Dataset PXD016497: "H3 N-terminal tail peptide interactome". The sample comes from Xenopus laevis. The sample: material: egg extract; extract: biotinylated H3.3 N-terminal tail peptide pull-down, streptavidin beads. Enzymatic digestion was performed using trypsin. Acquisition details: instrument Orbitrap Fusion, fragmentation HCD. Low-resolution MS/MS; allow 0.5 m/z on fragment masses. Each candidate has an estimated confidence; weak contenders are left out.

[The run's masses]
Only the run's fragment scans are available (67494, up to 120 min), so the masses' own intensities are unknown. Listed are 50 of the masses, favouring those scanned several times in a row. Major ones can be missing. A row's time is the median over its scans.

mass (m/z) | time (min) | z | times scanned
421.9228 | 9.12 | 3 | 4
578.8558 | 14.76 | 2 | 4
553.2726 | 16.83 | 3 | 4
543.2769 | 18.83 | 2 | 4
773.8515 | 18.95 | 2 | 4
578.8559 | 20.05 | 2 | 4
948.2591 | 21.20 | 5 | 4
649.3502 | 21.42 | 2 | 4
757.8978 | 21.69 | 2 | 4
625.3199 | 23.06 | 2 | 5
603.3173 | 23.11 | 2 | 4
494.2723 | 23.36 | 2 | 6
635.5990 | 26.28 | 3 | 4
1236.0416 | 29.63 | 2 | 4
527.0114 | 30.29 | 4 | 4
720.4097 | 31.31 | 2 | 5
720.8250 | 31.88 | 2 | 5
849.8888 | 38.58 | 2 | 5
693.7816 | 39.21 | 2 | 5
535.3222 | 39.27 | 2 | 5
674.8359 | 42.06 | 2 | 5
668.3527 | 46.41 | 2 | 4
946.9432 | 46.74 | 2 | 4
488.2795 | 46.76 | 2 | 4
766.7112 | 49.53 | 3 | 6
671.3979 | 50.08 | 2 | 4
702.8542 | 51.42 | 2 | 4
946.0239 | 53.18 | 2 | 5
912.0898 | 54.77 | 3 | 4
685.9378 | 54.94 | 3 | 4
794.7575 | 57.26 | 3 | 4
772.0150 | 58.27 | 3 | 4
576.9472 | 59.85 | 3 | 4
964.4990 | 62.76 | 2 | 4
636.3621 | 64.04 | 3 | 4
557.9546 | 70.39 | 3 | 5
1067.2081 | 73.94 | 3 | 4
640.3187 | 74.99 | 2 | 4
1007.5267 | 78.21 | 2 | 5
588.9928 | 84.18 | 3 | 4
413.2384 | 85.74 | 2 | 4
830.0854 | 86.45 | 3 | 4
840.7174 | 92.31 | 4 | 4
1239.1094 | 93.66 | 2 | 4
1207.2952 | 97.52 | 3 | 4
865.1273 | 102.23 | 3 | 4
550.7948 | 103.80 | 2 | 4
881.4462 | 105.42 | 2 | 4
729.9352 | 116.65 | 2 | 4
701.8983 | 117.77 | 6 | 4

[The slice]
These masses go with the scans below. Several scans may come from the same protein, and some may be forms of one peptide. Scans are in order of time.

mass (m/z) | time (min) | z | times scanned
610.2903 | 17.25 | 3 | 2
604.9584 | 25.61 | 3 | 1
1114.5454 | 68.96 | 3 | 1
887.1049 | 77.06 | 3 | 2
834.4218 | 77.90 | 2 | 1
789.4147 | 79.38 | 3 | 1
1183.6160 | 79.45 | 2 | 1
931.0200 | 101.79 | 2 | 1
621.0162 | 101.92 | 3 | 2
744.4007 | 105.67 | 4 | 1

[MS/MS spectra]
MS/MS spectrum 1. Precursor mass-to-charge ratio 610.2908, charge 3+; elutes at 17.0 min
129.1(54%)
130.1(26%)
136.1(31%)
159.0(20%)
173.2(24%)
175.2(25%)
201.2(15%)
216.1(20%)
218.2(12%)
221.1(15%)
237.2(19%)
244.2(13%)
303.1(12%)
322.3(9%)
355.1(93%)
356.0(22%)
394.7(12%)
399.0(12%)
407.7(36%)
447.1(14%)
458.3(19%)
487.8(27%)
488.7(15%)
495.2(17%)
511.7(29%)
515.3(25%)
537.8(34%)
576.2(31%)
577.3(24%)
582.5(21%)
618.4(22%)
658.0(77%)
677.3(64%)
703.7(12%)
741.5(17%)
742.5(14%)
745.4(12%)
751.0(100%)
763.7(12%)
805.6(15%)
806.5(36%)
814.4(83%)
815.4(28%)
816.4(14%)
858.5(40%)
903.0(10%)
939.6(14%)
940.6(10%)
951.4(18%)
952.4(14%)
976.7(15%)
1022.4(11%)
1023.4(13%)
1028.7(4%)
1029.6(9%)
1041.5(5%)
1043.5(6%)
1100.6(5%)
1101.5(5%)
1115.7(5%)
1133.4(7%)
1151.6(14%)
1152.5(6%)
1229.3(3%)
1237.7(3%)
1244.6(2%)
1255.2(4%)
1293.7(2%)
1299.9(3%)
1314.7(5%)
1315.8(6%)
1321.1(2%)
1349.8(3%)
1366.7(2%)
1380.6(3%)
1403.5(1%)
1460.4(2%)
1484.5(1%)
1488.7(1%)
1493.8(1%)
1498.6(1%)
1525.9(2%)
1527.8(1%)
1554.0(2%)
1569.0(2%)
Fragment annotation:
| m/z | ion |
|---|---|
| 175.2 | y1 |
| 322.3 | y2 |
| 677.3 | y6 |
| 814.4 | y7 |
| 407.7 | y7++ |
| 951.4 | y8 |
| 1022.4 | y9 |
| 511.7 | y9++ |
| 1151.6 | y10 |
| 576.2 | y10++ |
| 1314.7 | y11 |
| 658.0 | y11++ |
| 751.0 | y12++ |
| 858.5 | y14++ |
| 201.2 | b2 |
| 515.3 | b4 |
| 1133.4 | y10-H2O |
| 745.4 | b13-H2O++ |
| 173.2 | a2 |
| 136.1 | imm(Y) |
| 159.0 | imm(W) |
| 815.4 | y7 M+1 |
| 952.4 | y8 M+1 |
Putative IDs:
1. LSQWYEAHHAGLNM(+15.99)R, probability 0.85
2. LSQWYEAHHGSLNMR, probability 0.15
The fragments do not clearly separate these candidates.

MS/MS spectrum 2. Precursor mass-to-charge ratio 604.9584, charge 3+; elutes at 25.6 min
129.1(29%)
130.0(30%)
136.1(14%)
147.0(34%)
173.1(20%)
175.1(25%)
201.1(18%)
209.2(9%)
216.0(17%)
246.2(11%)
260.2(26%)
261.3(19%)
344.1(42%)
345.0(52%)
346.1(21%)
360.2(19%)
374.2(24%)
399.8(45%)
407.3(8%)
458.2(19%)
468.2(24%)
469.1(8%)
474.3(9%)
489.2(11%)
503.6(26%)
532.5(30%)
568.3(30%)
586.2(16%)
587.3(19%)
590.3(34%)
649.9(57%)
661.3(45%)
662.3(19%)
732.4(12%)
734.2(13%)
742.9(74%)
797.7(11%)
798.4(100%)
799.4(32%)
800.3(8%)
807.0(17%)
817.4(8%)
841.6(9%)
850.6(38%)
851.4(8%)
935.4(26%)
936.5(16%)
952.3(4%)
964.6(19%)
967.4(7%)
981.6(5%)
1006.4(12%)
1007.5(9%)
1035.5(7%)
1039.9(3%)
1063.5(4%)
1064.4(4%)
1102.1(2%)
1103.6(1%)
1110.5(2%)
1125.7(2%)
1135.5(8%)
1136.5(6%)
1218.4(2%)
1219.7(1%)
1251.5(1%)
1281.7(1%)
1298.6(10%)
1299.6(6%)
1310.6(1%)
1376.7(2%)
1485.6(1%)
Against scan 1, this peptide measures about 16.00 Da lighter. The peaks in common include scan 1's b2 and y1. Shifted by that mass, divided by the ion's charge: scan 1's y6 to 661.3, y7 to 798.4, y7++ to 399.8, y8 to 935.4, y9 to 1006.4.
Fragment annotation:
| m/z | ion |
|---|---|
| 175.1 | y1 |
| 590.3 | y5 |
| 661.3 | y6 |
| 798.4 | y7 |
| 399.8 | y7++ |
| 935.4 | y8 |
| 468.2 | y8++ |
| 1006.4 | y9 |
| 503.6 | y9++ |
| 1135.5 | y10 |
| 1298.6 | y11 |
| 649.9 | y11++ |
| 742.9 | y12++ |
| 807.0 | y13++ |
| 850.6 | y14++ |
| 201.1 | b2 |
| 1376.7 | b12-NH3 |
| 173.1 | a2 |
| 136.1 | imm(Y) |
| 662.3 | y6 M+1 |
| 799.4 | y7 M+1 |
| 936.5 | y8 M+1 |
| 1007.5 | y9 M+1 |
| 1136.5 | y10 M+1 |
| 1299.6 | y11 M+1 |
Putative IDs:
1. LSQWYEAHHAGLNMR, probability 0.99

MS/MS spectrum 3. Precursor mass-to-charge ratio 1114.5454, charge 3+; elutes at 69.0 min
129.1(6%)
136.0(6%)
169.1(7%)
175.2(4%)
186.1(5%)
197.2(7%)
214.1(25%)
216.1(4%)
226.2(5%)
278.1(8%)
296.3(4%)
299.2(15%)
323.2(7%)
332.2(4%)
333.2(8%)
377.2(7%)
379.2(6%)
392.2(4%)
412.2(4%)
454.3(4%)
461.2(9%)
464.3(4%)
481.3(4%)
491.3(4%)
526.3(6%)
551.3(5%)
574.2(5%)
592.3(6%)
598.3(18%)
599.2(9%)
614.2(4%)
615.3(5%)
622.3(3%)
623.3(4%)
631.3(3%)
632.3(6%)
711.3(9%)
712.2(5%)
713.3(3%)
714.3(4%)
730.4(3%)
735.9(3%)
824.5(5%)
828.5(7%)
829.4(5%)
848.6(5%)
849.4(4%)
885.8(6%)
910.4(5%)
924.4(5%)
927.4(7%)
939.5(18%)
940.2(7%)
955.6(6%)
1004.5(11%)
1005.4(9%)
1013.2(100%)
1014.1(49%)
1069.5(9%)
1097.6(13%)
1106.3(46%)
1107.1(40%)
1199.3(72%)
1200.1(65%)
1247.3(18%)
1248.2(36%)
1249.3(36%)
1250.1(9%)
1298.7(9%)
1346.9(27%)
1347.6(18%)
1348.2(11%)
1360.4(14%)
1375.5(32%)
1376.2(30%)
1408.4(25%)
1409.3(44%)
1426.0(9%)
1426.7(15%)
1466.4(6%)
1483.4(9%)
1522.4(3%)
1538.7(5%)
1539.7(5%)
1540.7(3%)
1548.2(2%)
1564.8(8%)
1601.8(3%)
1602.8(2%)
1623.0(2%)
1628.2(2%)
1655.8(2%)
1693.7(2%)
Fragment annotation:
| m/z | ion |
|---|---|
| 175.2 | y1 |
| 333.2 | y3 |
| 461.2 | y4 |
| 598.3 | y5 |
| 711.3 | y6 |
| 824.5 | y7 |
| 1655.8 | y14 |
| 1013.2 | y18++ |
| 1106.3 | y20++ |
| 1199.3 | y21++ |
| 1346.9 | y24++ |
| 1375.5 | y25++ |
| 1426.7 | y26++ |
| 1483.4 | y27++ |
| 1564.8 | y28++ |
| 214.1 | b2 |
| 377.2 | b3 |
| 491.3 | b4 |
| 592.3 | b5 |
| 197.2 | b2-NH3 |
| 574.2 | b5-H2O |
| 631.3 | b6-H2O |
| 186.1 | a2 |
| 1069.5 | y19-NH3++ or y19-H2O++ |
| 1097.6 | y9-H2O or y20-H2O++ |
| 1298.7 | y23++ or b12-H2O |
| 136.0 | imm(Y) |
| 599.2 | y5 M+1 |
| 712.2 | y6 M+1 |
Putative IDs:
1. VNYNTGPVVWGEPGTN(+0.98)GQHAFYQLIHQGTR, probability 0.60
2. VNYNTGPVVWGEPGTNGQHAFYQLIHQGTR with an M+1 precursor, probability 0.15
3. anything else, probability 0.25
The extra dalton could be deamidation or an isotope peak.

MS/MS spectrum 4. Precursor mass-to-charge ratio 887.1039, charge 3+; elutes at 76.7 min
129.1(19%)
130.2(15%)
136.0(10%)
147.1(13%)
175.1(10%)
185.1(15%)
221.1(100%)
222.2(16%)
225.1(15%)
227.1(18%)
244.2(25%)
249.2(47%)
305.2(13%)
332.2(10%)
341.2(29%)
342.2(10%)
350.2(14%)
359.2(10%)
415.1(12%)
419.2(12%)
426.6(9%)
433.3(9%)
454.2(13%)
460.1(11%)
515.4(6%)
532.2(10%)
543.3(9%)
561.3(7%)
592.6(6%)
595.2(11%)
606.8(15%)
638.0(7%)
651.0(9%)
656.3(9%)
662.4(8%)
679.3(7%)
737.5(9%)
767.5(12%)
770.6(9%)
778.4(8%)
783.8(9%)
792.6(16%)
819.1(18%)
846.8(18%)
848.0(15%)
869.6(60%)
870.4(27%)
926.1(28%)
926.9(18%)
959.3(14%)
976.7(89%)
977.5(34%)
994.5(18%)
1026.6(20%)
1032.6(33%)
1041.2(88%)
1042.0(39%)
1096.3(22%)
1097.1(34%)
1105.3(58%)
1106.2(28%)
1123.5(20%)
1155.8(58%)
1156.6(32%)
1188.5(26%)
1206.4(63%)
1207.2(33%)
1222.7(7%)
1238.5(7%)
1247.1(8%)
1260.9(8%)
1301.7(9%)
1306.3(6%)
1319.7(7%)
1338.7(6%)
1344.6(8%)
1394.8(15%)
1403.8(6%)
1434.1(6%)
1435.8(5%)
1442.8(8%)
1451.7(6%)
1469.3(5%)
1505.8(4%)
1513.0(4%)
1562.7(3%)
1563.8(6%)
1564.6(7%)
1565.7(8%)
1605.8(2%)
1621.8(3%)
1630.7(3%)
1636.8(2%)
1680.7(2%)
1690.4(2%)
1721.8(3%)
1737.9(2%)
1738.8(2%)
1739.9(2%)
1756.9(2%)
Fragment annotation:
| m/z | ion |
|---|---|
| 147.1 | y1 |
| 305.2 | y3 |
| 419.2 | y4 |
| 532.2 | y5 |
| 679.3 | y6 |
| 994.5 | y8 |
| 1451.7 | y12 |
| 1636.8 | y14 |
| 819.1 | y14++ |
| 1737.9 | y15 |
| 869.6 | y15++ |
| 926.1 | y16++ |
| 976.7 | y17++ |
| 1041.2 | y18++ |
| 1105.3 | y19++ |
| 1155.8 | y20++ |
| 1206.4 | y21++ |
| 249.2 | b2 |
| 350.2 | b3 |
| 129.1 | y1-H2O |
| 977.5 | y8-NH3 |
| 1505.8 | y13-NH3 |
| 1096.3 | y19-H2O++ |
| 332.2 | b3-H2O |
| 561.3 | b5-H2O |
| 1319.7 | b12-H2O |
| 221.1 | a2 |
| 433.3 | b4-H2O or y7++ |
| 1738.8 | y15 M+1 |
Putative IDs:
1. TFTTQETITNAETAREWFLNSAK, probability 0.99

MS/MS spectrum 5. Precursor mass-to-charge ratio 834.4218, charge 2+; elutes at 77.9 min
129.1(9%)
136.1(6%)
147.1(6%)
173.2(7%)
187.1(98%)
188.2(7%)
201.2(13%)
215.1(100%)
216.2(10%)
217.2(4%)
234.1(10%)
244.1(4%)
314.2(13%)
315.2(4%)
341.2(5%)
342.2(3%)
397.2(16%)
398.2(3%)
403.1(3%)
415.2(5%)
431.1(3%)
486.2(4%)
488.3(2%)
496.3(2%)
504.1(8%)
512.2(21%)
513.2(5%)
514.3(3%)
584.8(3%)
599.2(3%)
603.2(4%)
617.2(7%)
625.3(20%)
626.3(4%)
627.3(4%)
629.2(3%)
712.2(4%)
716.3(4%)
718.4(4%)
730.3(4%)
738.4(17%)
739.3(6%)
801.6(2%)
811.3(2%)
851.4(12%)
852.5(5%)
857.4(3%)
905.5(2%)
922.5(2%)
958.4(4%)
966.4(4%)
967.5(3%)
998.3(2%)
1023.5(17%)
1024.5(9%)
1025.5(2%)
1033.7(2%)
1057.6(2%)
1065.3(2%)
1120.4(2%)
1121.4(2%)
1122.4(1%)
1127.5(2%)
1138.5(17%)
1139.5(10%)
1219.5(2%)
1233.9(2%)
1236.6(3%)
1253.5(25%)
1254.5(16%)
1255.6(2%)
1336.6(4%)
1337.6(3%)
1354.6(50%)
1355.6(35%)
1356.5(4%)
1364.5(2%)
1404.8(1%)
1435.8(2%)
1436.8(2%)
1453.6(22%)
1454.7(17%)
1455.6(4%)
Fragment annotation:
| m/z | ion |
|---|---|
| 147.1 | y1 |
| 234.1 | y2 |
| 625.3 | y5 |
| 738.4 | y6 |
| 851.4 | y7 |
| 966.4 | y8 |
| 1023.5 | y9 |
| 1138.5 | y10 |
| 1253.5 | y11 |
| 1354.6 | y12 |
| 1453.6 | y13 |
| 215.1 | b2 |
| 314.2 | b3 |
| 415.2 | b4 |
| 129.1 | y1-H2O |
| 1121.4 | y10-NH3 |
| 1236.6 | y11-NH3 |
| 1336.6 | y12-H2O |
| 1435.8 | y13-H2O |
| 187.1 | a2 |
| 617.2 | a6 |
| 397.2 | y3 or b4-H2O |
| 512.2 | y4 or b5-H2O |
| 136.1 | imm(Y) |
| 626.3 | y5 M+1 |
| 739.3 | y6 M+1 |
| 852.5 | y7 M+1 |
| 1024.5 | y9 M+1 |
| 1122.4 | y10-NH3 M+1 |
| 1139.5 | y10 M+1 |
| 1254.5 | y11 M+1 |
| 1355.6 | y12 M+1 |
| 1436.8 | y13-H2O M+1 |
| 1454.7 | y13 M+1 |
Putative IDs:
1. TLVTDDGDILLDYSK, probability 0.99

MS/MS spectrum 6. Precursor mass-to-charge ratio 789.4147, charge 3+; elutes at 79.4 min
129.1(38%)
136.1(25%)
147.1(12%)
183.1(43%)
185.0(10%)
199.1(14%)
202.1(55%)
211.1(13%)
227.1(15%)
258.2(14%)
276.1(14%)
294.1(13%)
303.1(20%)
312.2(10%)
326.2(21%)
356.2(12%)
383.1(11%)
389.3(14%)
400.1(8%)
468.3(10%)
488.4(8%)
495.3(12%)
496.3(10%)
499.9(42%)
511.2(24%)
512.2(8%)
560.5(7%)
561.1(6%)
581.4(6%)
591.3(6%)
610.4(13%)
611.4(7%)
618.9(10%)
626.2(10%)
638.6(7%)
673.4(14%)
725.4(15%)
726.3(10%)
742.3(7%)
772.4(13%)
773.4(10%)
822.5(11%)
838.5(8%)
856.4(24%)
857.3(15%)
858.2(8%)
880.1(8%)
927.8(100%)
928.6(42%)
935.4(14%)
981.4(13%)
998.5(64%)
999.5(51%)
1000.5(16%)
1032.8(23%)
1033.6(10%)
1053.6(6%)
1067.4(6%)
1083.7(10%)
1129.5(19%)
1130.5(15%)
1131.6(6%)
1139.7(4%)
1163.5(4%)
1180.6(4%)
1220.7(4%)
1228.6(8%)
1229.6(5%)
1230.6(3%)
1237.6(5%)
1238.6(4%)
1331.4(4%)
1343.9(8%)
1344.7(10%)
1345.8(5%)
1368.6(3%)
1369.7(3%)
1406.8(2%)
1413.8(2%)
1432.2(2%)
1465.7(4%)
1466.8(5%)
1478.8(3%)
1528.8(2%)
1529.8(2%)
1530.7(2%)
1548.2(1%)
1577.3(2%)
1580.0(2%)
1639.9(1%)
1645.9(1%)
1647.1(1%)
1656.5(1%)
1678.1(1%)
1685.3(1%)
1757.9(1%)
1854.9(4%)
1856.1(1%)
Fragment annotation:
| m/z | ion |
|---|---|
| 147.1 | y1 |
| 276.1 | y2 |
| 389.3 | y3 |
| 488.4 | y4 |
| 673.4 | y6 |
| 772.4 | y7 |
| 998.5 | y9 |
| 499.9 | y9++ |
| 1129.5 | y10 |
| 1228.6 | y11 |
| 1528.8 | y14 |
| 822.5 | y15++ |
| 927.8 | y17++ |
| 618.9 | y17+++ |
| 1032.8 | y19++ |
| 202.1 | b2 |
| 303.1 | b3 |
| 400.1 | b4 |
| 1237.6 | b12 |
| 1368.6 | b13 |
| 1465.7 | b14 |
| 129.1 | y1-H2O |
| 258.2 | y2-H2O |
| 185.0 | b2-NH3 |
| 383.1 | b4-NH3 |
| 495.3 | b5-H2O |
| 610.4 | b12-H2O++ or b6 |
| 999.5 | y9 M+1 |
| 1130.5 | y10 M+1 |
| 1229.6 | y11 M+1 |
| 1238.6 | b12 M+1 |
| 1369.7 | b13 M+1 |
| 1529.8 | y14 M+1 |
Putative IDs:
1. SNTPIPLDGKDVMPEVNAVLEK, probability 0.99

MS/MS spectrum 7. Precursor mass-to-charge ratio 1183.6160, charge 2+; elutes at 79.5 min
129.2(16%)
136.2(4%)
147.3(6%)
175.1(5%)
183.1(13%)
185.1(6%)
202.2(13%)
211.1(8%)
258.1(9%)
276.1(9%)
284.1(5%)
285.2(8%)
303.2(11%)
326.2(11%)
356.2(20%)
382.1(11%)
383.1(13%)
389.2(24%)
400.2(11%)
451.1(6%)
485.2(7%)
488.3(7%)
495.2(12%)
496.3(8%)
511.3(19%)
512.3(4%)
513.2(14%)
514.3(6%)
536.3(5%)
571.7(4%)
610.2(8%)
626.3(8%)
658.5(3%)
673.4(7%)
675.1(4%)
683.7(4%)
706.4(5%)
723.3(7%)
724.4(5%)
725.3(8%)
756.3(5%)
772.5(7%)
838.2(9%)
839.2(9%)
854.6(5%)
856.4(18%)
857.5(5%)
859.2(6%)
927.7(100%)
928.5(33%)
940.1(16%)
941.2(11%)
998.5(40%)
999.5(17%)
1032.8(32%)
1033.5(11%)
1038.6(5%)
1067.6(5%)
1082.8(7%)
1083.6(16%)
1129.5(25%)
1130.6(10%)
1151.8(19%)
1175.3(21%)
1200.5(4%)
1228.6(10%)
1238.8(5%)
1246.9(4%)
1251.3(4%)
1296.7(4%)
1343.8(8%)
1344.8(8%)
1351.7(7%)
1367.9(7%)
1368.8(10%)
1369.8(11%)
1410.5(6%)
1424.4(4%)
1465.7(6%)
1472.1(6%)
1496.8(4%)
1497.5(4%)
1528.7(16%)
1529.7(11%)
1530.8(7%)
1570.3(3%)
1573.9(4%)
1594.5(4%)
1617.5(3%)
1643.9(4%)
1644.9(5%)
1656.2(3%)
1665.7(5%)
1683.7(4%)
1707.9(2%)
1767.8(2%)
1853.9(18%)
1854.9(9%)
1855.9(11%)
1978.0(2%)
The same neutral mass as scan 6, in a different charge state and at about the same time. The peaks in common include that scan's y6, y7, y9, y10, y11, y14, y17++ and y19++.
Fragment annotation:
| m/z | ion |
|---|---|
| 276.1 | y2 |
| 389.2 | y3 |
| 488.3 | y4 |
| 673.4 | y6 |
| 772.5 | y7 |
| 998.5 | y9 |
| 1129.5 | y10 |
| 1228.6 | y11 |
| 1343.8 | y12 |
| 1528.7 | y14 |
| 1643.9 | y15 |
| 1853.9 | y17 |
| 927.7 | y17++ |
| 1032.8 | y19++ |
| 202.2 | b2 |
| 303.2 | b3 |
| 400.2 | b4 |
| 513.2 | b5 |
| 610.2 | b6 |
| 723.3 | b7 |
| 1465.7 | b14 |
| 940.1 | b18++ |
| 1978.0 | b19 |
| 258.1 | y2-H2O |
| 185.1 | b2-NH3 |
| 285.2 | b3-H2O |
| 382.1 | b4-H2O |
| 383.1 | b4-NH3 |
| 495.2 | b5-H2O |
| 706.4 | b7-NH3 |
| 1351.7 | b13-NH3 |
| 485.2 | a5 |
| 1665.7 | a16 |
| 514.3 | b5 M+1 |
| 999.5 | y9 M+1 |
| 1130.6 | y10 M+1 |
| 1529.7 | y14 M+1 |
| 1644.9 | y15 M+1 |
| 1854.9 | y17 M+1 |
Putative IDs:
1. SNTPIPLDGKDVMPEVNAVLEK, probability 0.99

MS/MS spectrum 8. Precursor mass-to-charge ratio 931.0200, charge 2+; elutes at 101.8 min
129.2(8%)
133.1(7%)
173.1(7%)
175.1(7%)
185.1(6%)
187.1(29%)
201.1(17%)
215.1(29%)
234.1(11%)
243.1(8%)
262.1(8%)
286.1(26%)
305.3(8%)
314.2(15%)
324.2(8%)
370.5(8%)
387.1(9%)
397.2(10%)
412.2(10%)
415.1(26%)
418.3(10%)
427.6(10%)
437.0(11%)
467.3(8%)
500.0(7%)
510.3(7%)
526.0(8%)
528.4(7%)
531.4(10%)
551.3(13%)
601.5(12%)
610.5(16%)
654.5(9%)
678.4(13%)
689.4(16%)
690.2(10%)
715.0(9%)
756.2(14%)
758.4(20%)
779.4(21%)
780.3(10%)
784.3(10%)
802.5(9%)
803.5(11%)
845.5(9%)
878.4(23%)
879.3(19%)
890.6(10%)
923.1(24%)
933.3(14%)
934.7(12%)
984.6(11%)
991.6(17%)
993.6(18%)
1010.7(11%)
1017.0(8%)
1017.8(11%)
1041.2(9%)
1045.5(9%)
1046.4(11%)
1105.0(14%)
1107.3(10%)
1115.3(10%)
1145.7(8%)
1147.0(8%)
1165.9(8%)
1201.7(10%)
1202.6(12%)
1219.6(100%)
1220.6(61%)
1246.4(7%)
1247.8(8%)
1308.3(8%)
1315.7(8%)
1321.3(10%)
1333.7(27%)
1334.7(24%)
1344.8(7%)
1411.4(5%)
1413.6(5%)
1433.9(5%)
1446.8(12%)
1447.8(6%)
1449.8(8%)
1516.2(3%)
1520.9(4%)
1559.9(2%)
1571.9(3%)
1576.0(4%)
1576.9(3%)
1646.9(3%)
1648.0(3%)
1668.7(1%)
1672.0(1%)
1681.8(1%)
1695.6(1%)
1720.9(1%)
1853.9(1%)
Fragment annotation:
| m/z | ion |
|---|---|
| 234.1 | y2 |
| 305.3 | y3 |
| 418.3 | y4 |
| 531.4 | y5 |
| 678.4 | y6 |
| 993.6 | y9 |
| 1219.6 | y11 |
| 610.5 | y11++ |
| 1333.7 | y12 |
| 1446.8 | y13 |
| 1576.0 | y14 |
| 1646.9 | y15 |
| 215.1 | b2 |
| 286.1 | b3 |
| 415.1 | b4 |
| 528.4 | b5 |
| 129.2 | y1-H2O |
| 1201.7 | y11-H2O |
| 1202.6 | y11-NH3 |
| 1315.7 | y12-H2O |
| 715.0 | y13-H2O++ |
| 397.2 | b4-H2O |
| 510.3 | b5-H2O |
| 187.1 | a2 |
| 387.1 | a4 |
| 1220.6 | y11 M+1 |
| 1334.7 | y12 M+1 |
| 1447.8 | y13 M+1 |
| 1576.9 | y14 M+1 |
| 1648.0 | y15 M+1 |
Putative IDs:
1. TLAELNPETTLFIIASK, probability 0.99

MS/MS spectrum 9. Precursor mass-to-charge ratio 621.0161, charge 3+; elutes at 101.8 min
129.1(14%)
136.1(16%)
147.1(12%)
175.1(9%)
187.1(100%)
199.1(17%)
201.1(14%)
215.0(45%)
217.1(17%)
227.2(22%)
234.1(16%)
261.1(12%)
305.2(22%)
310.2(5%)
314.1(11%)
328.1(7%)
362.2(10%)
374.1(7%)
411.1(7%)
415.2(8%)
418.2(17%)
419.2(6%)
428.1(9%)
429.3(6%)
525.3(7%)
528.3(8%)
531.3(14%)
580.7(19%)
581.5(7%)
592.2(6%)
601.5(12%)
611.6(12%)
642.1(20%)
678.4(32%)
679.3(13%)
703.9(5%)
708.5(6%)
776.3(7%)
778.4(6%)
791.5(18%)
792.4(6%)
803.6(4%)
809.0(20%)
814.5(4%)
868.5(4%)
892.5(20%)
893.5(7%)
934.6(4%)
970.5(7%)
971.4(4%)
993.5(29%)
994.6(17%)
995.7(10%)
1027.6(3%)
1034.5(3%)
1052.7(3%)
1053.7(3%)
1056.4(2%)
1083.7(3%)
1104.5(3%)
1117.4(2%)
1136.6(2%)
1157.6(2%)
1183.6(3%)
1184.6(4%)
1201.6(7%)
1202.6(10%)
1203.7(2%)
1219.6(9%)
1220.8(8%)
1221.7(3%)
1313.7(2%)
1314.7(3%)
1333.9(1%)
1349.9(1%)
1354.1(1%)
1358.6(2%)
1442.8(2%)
The same neutral mass as scan 8, in a different charge state and at about the same time. Recurring here: that scan's b5, y2, y3, y4, y5, y6, y9 and y11.
Fragment annotation:
| m/z | ion |
|---|---|
| 147.1 | y1 |
| 234.1 | y2 |
| 305.2 | y3 |
| 418.2 | y4 |
| 531.3 | y5 |
| 678.4 | y6 |
| 791.5 | y7 |
| 892.5 | y8 |
| 993.5 | y9 |
| 1219.6 | y11 |
| 215.0 | b2 |
| 415.2 | b4 |
| 528.3 | b5 |
| 868.5 | b8 |
| 1183.6 | b11 |
| 592.2 | b11++ |
| 814.5 | b15++ |
| 129.1 | y1-H2O |
| 217.1 | y2-NH3 |
| 1201.6 | y11-H2O |
| 1202.6 | y11-NH3 |
| 601.5 | y11-H2O++ |
| 1313.7 | b12-NH3 |
| 187.1 | a2 |
| 419.2 | y4 M+1 |
| 679.3 | y6 M+1 |
| 792.4 | y7 M+1 |
| 893.5 | y8 M+1 |
| 994.6 | y9 M+1 |
| 1203.7 | y11-NH3 M+1 |
Putative IDs:
1. TLAELNPETTLFIIASK, probability 0.99

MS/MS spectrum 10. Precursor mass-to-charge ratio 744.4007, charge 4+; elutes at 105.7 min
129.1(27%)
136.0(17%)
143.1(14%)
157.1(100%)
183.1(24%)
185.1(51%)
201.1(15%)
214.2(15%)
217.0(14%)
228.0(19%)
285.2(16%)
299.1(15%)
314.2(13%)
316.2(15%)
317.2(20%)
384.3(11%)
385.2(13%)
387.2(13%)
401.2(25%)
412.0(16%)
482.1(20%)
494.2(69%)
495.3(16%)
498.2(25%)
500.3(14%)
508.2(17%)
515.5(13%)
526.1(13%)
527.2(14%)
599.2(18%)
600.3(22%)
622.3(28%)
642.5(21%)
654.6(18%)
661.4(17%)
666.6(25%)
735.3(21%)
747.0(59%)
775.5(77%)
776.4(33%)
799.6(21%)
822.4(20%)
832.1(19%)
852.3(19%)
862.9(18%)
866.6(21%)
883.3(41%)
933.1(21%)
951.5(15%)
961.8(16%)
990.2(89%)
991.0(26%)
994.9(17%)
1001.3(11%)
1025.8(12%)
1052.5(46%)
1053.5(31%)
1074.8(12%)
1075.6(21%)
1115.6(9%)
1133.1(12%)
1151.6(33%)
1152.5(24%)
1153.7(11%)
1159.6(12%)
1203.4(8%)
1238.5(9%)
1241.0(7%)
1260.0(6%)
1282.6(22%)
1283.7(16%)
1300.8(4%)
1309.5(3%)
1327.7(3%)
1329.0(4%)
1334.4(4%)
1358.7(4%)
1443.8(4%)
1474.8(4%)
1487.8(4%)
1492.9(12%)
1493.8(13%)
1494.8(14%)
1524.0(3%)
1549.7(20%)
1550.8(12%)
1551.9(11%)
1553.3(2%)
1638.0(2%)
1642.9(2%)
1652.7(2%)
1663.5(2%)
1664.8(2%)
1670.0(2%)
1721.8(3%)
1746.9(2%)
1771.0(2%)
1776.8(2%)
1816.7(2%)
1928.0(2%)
Fragment annotation:
| m/z | ion |
|---|---|
| 494.2 | y4 |
| 622.3 | y5 |
| 735.3 | y6 |
| 822.4 | y7 |
| 412.0 | y7++ |
| 951.5 | y8 |
| 1052.5 | y9 |
| 1151.6 | y10 |
| 1282.6 | y11 |
| 1492.9 | y13 |
| 747.0 | y13++ |
| 1549.7 | y14 |
| 775.5 | y14++ |
| 832.1 | y15++ |
| 933.1 | y17++ |
| 990.2 | y19++ |
| 1074.8 | y21++ |
| 1238.5 | y24++ |
| 185.1 | b2 |
| 401.2 | b4 |
| 500.3 | b5 |
| 599.2 | b6 |
| 883.3 | b9 |
| 1241.0 | b25++ |
| 129.1 | y1-H2O |
| 217.0 | y2-NH3 |
| 1474.8 | y13-H2O |
| 482.1 | b5-H2O |
| 157.1 | a2 |
| 961.8 | y18++ or b20++ |
| 136.0 | imm(Y) |
| 495.3 | y4 M+1 |
| 1152.5 | y10 M+1 |
| 1283.7 | y11 M+1 |
| 1493.8 | y13 M+1 |
| 1550.8 | y14 M+1 |
Putative IDs:
1. AITDVVNIGIGGSDLGPLMVTESLKPYSK, probability 0.99

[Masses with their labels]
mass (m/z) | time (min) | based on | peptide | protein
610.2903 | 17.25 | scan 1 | LSQWYEAHHAGLNM(+15.99)R | gpi.S
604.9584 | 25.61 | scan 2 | LSQWYEAHHAGLNMR | gpi.S
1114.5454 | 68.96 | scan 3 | VNYNTGPVVWGEPGTN(+0.98)GQHAFYQLIHQGTR (uncertain) | gpi.S, if the peptide is right
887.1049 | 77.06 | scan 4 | TFTTQETITNAETAREWFLNSAK | gpi.S
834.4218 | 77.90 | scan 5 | TLVTDDGDILLDYSK | gpi.S
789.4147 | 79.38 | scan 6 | SNTPIPLDGKDVMPEVNAVLEK | gpi.S
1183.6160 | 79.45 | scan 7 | SNTPIPLDGKDVMPEVNAVLEK | gpi.S
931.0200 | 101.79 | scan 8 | TLAELNPETTLFIIASK | gpi.S
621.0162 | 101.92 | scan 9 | TLAELNPETTLFIIASK | gpi.S
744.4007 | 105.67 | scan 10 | AITDVVNIGIGGSDLGPLMVTESLKPYSK | gpi.S

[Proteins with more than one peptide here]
- Scans 1, 2, 4, 5, 6, 7, 8, 9 and 10: 6 peptides of Glucose-6-phosphate isomerase (gpi.S, Q6GP33). These scans cover residues 12-26, 42-56, 106-127, 147-175 and 194-233 of its 553 residues. Scan 3 may belong here too.